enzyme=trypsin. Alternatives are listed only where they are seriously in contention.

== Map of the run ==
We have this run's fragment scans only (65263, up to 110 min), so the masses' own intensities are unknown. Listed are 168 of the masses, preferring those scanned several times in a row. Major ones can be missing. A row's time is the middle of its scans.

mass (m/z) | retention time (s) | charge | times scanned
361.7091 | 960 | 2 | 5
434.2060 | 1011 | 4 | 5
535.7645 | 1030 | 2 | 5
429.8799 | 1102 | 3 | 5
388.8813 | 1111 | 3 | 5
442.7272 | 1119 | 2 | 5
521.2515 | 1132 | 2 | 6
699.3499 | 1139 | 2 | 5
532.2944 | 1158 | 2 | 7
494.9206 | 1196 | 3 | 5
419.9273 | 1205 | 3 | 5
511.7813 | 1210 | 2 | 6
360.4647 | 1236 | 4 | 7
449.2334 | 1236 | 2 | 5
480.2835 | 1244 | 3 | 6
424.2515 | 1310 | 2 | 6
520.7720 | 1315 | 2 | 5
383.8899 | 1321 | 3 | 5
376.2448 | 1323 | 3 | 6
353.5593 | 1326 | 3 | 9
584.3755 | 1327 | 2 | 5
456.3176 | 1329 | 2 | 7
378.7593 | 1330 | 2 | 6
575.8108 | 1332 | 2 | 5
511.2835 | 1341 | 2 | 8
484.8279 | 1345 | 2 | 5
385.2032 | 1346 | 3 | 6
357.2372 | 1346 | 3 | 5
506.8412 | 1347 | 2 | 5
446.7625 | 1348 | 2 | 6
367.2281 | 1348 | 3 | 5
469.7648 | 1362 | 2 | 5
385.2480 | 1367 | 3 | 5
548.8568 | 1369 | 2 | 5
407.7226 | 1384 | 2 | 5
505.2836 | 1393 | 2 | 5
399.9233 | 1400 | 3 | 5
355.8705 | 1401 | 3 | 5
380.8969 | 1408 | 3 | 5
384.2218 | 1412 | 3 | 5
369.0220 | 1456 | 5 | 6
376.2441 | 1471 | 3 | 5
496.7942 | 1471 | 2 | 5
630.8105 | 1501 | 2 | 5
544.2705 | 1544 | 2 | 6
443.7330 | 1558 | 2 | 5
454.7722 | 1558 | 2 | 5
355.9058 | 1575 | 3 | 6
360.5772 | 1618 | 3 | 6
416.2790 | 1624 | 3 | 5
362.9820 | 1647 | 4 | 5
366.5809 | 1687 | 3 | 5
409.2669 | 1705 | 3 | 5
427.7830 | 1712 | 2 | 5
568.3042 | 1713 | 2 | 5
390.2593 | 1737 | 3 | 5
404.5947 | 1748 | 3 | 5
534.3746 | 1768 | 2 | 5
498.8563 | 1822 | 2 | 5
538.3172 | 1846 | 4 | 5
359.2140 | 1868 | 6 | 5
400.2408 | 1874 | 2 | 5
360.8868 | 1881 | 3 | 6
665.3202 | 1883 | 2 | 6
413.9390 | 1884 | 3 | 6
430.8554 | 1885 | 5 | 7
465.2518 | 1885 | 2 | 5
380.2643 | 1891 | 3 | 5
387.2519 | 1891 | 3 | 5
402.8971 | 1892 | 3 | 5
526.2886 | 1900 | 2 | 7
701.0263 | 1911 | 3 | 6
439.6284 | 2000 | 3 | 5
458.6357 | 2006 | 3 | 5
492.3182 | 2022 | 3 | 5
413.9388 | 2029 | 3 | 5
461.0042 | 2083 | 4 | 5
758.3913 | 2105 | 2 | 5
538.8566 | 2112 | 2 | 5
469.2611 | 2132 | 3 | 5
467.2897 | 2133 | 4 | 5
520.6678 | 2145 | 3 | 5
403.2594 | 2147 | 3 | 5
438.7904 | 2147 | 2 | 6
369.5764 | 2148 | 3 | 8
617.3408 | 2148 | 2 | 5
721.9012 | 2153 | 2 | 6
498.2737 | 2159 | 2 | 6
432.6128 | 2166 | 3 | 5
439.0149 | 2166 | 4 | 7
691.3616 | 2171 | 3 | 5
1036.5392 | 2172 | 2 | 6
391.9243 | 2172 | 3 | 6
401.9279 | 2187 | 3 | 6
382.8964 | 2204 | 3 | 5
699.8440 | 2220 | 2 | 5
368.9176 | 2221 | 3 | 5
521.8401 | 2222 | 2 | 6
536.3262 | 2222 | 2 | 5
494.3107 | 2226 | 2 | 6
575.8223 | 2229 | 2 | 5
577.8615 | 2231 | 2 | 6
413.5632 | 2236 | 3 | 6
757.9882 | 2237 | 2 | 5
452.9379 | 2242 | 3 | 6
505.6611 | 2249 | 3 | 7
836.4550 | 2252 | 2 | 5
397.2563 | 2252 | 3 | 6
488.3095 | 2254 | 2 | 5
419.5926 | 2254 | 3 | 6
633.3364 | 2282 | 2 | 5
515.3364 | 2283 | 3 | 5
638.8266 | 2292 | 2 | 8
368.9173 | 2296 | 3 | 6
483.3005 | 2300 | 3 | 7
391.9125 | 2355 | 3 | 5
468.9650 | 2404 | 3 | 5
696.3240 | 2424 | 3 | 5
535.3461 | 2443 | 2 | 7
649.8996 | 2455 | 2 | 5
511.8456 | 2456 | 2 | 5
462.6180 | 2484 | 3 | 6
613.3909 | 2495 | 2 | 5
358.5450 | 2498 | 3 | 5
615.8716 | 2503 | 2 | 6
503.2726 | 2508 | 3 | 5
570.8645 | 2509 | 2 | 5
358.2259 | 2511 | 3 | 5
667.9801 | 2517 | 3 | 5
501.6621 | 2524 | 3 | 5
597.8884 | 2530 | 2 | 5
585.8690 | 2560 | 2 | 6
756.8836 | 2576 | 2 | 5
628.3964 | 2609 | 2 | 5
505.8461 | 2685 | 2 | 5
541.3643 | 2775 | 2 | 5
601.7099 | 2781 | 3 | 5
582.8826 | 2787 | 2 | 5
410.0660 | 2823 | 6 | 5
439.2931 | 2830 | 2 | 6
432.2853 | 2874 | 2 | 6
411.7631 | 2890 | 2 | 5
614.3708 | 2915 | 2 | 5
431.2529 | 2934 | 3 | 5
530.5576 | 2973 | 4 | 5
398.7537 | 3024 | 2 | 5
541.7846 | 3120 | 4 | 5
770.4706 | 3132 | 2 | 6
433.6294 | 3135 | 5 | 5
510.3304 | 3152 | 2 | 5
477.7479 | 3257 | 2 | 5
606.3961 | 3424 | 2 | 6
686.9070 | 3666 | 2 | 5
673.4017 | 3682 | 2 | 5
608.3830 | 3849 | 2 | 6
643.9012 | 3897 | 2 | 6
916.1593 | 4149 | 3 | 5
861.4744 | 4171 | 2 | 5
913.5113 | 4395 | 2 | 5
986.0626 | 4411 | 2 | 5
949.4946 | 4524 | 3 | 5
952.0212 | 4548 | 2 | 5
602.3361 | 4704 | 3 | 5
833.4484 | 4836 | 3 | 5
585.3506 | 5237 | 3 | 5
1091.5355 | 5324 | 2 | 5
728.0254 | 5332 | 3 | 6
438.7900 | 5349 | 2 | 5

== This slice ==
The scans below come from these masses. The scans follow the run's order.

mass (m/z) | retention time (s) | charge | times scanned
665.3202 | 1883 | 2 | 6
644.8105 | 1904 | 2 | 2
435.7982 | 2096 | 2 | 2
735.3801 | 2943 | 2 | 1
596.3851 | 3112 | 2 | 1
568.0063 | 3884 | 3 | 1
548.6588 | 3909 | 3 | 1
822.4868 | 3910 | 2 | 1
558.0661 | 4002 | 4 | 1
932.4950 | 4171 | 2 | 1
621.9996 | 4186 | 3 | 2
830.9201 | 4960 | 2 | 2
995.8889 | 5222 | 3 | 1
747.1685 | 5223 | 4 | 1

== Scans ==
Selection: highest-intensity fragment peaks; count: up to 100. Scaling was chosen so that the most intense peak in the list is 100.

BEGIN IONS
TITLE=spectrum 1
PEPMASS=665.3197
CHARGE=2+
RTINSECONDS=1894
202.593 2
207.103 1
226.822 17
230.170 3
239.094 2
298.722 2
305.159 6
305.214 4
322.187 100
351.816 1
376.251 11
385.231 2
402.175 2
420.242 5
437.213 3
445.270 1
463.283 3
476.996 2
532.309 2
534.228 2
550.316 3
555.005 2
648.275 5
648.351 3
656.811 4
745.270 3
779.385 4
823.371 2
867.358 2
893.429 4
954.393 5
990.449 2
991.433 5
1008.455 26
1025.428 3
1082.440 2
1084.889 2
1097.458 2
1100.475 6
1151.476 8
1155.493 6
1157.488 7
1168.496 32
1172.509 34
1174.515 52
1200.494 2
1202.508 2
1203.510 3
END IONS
Best candidate: (tmtpro)-ASSDNNDFR - confident
Assignments: y2-17 305.159, tag ion 305.214, y2 322.187, b1 376.251, y3 437.213, b2-18 445.270, b2 463.283, b3-18 532.309, y4-17 534.228, b3 550.316, y5-17 648.275, parent-17^2+ 656.811, b5 779.385, y7 867.358, b6 893.429, y8 954.393, b7-18 990.449, b7-17 991.433, b7 1008.455

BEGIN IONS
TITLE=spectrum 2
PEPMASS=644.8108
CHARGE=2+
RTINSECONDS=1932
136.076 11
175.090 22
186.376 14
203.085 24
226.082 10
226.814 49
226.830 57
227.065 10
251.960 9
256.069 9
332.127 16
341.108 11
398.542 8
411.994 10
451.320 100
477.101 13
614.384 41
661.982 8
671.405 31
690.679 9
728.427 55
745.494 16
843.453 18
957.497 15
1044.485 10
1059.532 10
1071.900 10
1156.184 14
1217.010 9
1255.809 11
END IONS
Best candidate: none found

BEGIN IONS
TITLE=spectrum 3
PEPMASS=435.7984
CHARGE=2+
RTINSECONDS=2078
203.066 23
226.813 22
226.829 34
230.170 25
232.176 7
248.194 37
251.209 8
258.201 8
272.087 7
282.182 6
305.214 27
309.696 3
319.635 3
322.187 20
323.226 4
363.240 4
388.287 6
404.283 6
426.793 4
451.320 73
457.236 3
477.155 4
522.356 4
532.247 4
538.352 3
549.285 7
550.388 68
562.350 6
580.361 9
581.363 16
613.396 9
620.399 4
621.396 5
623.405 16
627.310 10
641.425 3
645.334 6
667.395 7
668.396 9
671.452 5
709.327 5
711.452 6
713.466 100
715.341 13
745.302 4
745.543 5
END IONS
Best candidate: unassigned

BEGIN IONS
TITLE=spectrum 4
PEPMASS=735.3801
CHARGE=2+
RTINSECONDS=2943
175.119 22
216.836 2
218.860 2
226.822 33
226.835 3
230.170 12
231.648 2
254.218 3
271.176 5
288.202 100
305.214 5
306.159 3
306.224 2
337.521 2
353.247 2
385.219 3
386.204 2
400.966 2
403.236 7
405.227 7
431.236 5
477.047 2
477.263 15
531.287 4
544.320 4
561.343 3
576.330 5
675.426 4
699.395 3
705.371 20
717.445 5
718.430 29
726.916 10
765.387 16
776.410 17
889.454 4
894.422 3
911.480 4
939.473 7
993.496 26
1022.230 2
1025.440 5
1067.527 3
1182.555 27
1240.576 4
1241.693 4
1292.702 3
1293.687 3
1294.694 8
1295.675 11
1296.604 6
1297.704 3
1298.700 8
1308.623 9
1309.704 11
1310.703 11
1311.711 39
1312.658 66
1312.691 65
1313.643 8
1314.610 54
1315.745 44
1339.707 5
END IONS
Best candidate: (tmtpro)-GDVQ(deam)AYQDIR - confident
Assignments: y1 175.119, y2-17 271.176, y2 288.202, tag ion 305.214, y3-18 385.219, y3-17 386.204, b2 477.263, y4 531.287, b3 576.330, b4 705.371, y6 765.387, b5 776.410, y7 894.422, a6 911.480, b6 939.473, y8 993.496, b7 1067.527, b8 1182.555

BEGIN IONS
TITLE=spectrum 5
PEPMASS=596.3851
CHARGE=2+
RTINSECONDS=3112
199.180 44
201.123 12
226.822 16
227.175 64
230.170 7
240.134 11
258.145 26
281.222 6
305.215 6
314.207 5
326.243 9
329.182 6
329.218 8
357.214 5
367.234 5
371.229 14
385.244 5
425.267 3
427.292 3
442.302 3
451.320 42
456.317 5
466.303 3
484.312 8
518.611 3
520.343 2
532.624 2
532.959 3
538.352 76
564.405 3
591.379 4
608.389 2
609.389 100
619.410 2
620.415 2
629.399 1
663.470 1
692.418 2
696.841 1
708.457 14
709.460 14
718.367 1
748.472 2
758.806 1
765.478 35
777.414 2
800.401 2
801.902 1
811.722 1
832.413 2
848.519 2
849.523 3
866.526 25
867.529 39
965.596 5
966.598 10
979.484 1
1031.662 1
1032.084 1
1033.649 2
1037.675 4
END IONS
Best candidate: ILVTGVASK(tmtpro) - confident
Assignments: a2 199.180, int VT 201.123, b2 227.175, int VTG-18 240.134, int VTG 258.145, tag ion 305.215, int LVT 314.207, b3 326.243, int TGVA 329.182, int VTGV 357.214, int LVTG 371.229, b4 427.292, y1 451.320, a5 456.317, b5-18 466.303, b5 484.312, y2-18 520.343, y2 538.352, y3-18 591.379, y3 609.389, y4 708.457, y5 765.478, y6-18 848.519, y6 866.526, y7 965.596

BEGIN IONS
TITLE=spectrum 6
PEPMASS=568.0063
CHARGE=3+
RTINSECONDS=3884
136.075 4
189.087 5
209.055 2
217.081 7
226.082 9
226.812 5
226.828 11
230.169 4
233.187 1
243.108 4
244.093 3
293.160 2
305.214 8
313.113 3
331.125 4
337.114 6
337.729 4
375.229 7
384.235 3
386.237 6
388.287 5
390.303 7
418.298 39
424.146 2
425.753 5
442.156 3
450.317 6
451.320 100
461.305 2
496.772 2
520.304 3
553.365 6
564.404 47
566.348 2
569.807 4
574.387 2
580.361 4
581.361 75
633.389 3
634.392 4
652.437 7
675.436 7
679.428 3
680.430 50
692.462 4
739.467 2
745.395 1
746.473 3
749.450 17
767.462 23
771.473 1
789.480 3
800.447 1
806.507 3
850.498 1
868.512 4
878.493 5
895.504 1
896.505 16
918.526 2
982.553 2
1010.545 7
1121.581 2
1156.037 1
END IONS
Best candidate: (tmtpro)-LYVSENQLK(tmtpro) - confident
Assignments: immonium Y 136.075, int SE-28 189.087, int SE 217.081, int EN-18 226.082, int NQ 243.108, int EN 244.093, tag ion 305.214, int SEN-18 313.113, int SEN 331.125, a1 390.303, b1 418.298, y1 451.320, a2 553.365, y2 564.404, b2 581.361, a3 652.437, y3-17 675.436, b3 680.430, y3 692.462, a4 739.467, b4-18 749.450, b4 767.462, y4-17 789.480, y4 806.507, a5 868.512, b5-18 878.493, b5 896.505, y5-17 918.526, a6 982.553, b6 1010.545, b7-17 1121.581

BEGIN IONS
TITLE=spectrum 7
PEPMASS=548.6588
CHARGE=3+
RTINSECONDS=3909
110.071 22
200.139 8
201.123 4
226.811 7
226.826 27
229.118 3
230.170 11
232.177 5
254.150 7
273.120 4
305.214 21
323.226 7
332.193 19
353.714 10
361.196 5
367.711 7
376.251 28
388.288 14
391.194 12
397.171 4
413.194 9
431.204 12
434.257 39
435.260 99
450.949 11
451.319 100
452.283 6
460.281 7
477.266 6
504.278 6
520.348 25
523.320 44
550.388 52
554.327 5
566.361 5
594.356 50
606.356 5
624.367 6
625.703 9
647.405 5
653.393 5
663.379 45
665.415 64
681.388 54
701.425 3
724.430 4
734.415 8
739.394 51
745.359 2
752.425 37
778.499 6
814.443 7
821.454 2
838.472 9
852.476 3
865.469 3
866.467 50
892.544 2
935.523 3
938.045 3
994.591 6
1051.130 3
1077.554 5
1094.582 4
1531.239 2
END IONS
Best candidate: (tmtpro)-AFASANIDVK(tmtpro) - confident
Assignments: int ID-28 201.123, int ID 229.118, int SAN 273.120, tag ion 305.214, b1 376.251, y1 451.319, b2 523.320, y2 550.388, a3 566.361, b3 594.356, y3-18 647.405, a4 653.393, b4-18 663.379, y3 665.415, b4 681.388, a5 724.430, b5-18 734.415, b5 752.425, y4 778.499, a6 838.472, b6 866.467, y5 892.544, b8-17 1077.554, b8 1094.582

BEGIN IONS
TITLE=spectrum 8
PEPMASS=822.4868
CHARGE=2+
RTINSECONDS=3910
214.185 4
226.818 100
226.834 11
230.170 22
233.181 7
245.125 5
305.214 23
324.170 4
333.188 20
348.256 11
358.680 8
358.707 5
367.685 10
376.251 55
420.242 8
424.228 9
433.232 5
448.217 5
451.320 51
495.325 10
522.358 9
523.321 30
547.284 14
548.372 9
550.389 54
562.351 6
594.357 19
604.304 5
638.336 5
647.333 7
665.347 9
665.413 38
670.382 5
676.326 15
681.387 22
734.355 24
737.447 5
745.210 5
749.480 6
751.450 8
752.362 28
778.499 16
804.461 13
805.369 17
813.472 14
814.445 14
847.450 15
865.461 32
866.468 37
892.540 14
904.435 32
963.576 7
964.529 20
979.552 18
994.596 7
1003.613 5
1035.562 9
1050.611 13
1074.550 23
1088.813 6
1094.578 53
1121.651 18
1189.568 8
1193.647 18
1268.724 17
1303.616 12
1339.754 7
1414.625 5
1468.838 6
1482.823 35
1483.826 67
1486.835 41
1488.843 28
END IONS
Same neutral mass as scan 7, in a different charge state and at about the same time. The peaks in common include that scan's b4, b6, b8, y1, y2, y3, y4 and y5.
Best candidate: (tmtpro)-AFASANIDVK(tmtpro) - confident
Assignments: tag ion 305.214, a1 348.256, b1 376.251, y1 451.320, a2 495.325, b2 523.321, y2 550.389, b3 594.357, y3 665.413, b4 681.387, y4 778.499, parent-18^2+ 813.472, b6 866.468, y5 892.540, y6 963.576, b7 979.552, y7 1050.611, b8 1094.578, y8 1121.651, b9 1193.647, y9 1268.724
Probably co-isolated: (tmtpro)-DSGTSIVAQNDGIVEEVDASR, charge 3, m/z 822.75; its peaks: y3 333.188, y4 448.217, y5 547.284, b4 665.347, y6 676.326, y7 805.369, b6 865.461, y8 904.435, b7 964.529, b8 1035.562, y11 1189.568, y12 1303.616

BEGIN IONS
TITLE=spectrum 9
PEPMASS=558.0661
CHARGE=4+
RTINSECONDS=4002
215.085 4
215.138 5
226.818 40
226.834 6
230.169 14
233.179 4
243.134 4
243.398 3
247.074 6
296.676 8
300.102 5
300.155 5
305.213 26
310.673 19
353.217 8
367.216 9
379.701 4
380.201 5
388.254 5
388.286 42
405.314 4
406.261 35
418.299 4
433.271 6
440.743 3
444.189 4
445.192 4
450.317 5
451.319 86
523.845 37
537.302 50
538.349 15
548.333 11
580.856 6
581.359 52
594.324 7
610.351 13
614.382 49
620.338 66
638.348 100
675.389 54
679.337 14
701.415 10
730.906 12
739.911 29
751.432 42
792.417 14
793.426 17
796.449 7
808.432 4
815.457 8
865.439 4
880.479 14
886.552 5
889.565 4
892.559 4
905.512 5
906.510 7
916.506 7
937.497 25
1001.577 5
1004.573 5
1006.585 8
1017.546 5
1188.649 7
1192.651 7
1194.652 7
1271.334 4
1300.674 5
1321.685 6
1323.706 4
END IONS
Best candidate: (tmtpro)-TMTLEGMDK(tmtpro)YK(tmtpro) - confident
Assignments: int TL 215.138, int LE 243.134, int MD 247.074, int LEG 300.155, tag ion 305.213, b1 406.261, y1 451.319, y3^2+ 523.845, b2 537.302, int DK(tmtpro) 548.333, y4^2+ 581.359, a3 610.351, y2 614.382, b3-18 620.338, b3 638.348, y6^2+ 675.389, y7-18^2+ 730.906, y7^2+ 739.911, b4 751.432, y8^2+ 796.449, b9^2+ 808.432, b5 880.479, b6 937.497

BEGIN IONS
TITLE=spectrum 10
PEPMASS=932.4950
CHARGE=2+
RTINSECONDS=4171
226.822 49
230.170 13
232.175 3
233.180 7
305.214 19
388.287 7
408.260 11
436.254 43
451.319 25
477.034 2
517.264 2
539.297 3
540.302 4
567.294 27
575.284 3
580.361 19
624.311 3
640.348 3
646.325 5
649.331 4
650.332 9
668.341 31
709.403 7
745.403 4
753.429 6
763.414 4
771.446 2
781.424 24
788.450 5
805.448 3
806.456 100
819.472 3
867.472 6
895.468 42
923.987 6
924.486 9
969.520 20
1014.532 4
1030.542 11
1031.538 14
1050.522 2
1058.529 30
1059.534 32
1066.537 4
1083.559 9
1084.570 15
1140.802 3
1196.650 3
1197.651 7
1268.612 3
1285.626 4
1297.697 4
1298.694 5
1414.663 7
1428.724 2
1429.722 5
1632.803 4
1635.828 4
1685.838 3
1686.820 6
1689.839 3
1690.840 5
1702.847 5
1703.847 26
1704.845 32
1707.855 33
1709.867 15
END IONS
Best candidate: (tmtpro)-MMTLNYPEEK(tmtpro) - confident
Assignments: tag ion 305.214, a1 408.260, b1 436.254, y1 451.319, a2 539.297, b2 567.294, y2 580.361, a3 640.348, b3-18 650.332, b3 668.341, y3 709.403, a4 753.429, b4-18 763.414, b4 781.424, y4-18 788.450, y4 806.456, a5 867.472, b5 895.468, parent-17^2+ 923.987, parent-17^2+ isotope 924.486, y5 969.520, a6 1030.542, a6 isotope 1031.538, b6 1058.529, b6 isotope 1059.534, y6-17 1066.537, y6 1083.559, y7 1196.650, y8 1297.697, y8 isotope 1298.694, y9 1428.724

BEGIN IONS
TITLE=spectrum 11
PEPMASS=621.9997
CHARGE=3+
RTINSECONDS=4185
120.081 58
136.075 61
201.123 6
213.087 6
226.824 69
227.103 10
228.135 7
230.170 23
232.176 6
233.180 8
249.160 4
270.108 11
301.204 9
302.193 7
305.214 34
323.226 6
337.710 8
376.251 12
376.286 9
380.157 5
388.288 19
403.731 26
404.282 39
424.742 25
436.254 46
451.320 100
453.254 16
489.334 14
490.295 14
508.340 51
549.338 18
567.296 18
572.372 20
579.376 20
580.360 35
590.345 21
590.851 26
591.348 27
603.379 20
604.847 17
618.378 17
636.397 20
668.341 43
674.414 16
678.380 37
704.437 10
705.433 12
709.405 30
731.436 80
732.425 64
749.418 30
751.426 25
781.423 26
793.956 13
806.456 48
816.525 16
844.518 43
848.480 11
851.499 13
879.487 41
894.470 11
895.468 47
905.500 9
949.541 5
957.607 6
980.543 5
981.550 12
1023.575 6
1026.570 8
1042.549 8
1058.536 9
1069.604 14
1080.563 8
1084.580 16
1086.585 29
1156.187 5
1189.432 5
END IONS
Same neutral mass as scan 10, at another charge and at about the same time. The peaks in common include scan 10's b3, b4, b5, b6, y1, y2, y3 and y4.
Best candidate: (tmtpro)-MMTLNYPEEK(tmtpro) - confident
Assignments: immonium Y 136.075, tag ion 305.214, y4^2+ 403.731, b1 436.254, y1 451.320, b2 567.296, y2 580.360, b3 668.341, y3 709.405, b4 781.423, y4 806.456, b5 895.468, b6 1058.536

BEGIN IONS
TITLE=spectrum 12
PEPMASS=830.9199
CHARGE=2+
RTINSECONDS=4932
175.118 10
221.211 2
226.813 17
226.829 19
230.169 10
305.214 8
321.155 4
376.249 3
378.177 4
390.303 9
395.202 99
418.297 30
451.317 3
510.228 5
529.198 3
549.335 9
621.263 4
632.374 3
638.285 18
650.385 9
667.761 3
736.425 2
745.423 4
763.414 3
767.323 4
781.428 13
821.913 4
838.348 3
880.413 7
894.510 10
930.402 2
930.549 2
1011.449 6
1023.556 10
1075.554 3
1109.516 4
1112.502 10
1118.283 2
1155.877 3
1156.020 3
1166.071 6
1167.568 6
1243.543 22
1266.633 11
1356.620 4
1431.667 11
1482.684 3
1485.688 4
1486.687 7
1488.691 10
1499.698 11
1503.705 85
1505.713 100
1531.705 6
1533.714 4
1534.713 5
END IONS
Best candidate: (tmtpro)-LMTMLEQDGYR - confident
Assignments: y1 175.118, tag ion 305.214, y2-17 321.155, y3-17 378.177, a1 390.303, y3 395.202, b1 418.297, y4 510.228, b2 549.335, y5-17 621.263, b3-18 632.374, y5 638.285, b3 650.385, b4-18 763.414, y6 767.323, b4 781.428, parent-18^2+ 821.913, y7 880.413, b5 894.510, y8 1011.449, b6 1023.556, y9 1112.502, y10 1243.543, b8 1266.633

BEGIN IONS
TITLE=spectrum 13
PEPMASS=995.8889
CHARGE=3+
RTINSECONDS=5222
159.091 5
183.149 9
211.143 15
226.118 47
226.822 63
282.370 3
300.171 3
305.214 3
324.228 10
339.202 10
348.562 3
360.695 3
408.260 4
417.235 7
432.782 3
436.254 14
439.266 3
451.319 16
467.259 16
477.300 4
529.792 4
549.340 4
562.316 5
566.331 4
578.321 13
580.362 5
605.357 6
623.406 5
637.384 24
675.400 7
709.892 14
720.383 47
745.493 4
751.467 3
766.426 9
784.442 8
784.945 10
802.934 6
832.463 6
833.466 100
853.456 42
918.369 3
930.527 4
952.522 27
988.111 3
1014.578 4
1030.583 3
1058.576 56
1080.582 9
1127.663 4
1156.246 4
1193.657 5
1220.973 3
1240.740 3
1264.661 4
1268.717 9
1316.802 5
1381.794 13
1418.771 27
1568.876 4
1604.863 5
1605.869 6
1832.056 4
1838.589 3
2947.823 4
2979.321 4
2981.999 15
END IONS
Best candidate: (tmtpro)-TAQDLPQPLLWPQLQVSEGEK(tmtpro) - confident
Assignments: immonium W 159.091, int LP-28 183.149, int LP 211.143, int PQ 226.118, int LW 300.171, tag ion 305.214, int PLL 324.228, int LPQ 339.202, int LPQP 436.254, y1 451.319, int PQLQ 467.259, b2 477.300, int PQPLL 549.340, int PQLQV 566.331, y2 580.362, b3 605.357, y3 637.384, y10^2+ 709.892, b4 720.383, y4 766.426, y11^2+ 802.934, b5 833.466, y5 853.456, b6 930.527, y6 952.522, a7 1030.583, b7 1058.576, y7 1080.582, y8 1193.657, b9 1268.717, b10 1381.794, y10 1418.771, y11 1604.863, y11 isotope 1605.869

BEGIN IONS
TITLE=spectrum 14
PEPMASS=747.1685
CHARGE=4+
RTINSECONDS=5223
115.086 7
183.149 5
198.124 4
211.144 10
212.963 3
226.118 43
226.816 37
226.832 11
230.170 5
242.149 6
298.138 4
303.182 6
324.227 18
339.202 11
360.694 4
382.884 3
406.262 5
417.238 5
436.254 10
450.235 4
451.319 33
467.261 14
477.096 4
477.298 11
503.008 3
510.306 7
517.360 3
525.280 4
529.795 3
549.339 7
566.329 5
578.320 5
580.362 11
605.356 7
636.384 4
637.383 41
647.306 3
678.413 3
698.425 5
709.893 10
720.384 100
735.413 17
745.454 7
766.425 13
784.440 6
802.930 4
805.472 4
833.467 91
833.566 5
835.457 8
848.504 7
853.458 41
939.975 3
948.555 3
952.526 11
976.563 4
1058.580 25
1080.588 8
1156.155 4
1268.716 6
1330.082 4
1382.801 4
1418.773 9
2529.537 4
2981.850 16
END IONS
The same neutral mass as scan 13, in a different charge state and at about the same time. Recurring here: that scan's y3, y4, y5, y6, y7, y10, y10^2+ and y11^2+.
Best candidate: (tmtpro)-TAQDLPQPLLWPQLQVSEGEK(tmtpro) - confident
Assignments: int LP-28 183.149, int PQ-28 198.124, int LP 211.144, int PQ 226.118, int QL 242.149, int PLL 324.227, int LPQ 339.202, b1 406.262, int LPQP 436.254, y1 451.319, int PQLQ 467.261, b2 477.298, int PLLW 510.306, int LWPQ 525.280, int PQPLL 549.339, int PQLQV 566.329, y2 580.362, b3 605.356, y3 637.383, y10^2+ 709.893, b4 720.384, int PQPLLW 735.413, y4 766.425, y11^2+ 802.930, a5 805.472, b5 833.467, y5 853.458, y6 952.526, b7 1058.580, y7 1080.588, b9 1268.716, y10 1418.773

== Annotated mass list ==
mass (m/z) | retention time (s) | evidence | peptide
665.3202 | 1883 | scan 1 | (tmtpro)-ASSDNNDFR
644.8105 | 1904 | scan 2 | no label
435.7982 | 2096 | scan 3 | no label
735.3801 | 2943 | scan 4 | (tmtpro)-GDVQ(deam)AYQDIR
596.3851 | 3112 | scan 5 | ILVTGVASK(tmtpro)
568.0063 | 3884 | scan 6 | (tmtpro)-LYVSENQLK(tmtpro)
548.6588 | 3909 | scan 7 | (tmtpro)-AFASANIDVK(tmtpro)
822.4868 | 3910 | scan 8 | (tmtpro)-AFASANIDVK(tmtpro)
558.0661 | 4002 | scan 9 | (tmtpro)-TMTLEGMDK(tmtpro)YK(tmtpro)
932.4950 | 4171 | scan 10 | (tmtpro)-MMTLNYPEEK(tmtpro)
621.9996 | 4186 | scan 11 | (tmtpro)-MMTLNYPEEK(tmtpro)
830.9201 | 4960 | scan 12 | (tmtpro)-LMTMLEQDGYR
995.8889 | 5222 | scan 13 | (tmtpro)-TAQDLPQPLLWPQLQVSEGEK(tmtpro)
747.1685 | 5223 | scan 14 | (tmtpro)-TAQDLPQPLLWPQLQVSEGEK(tmtpro)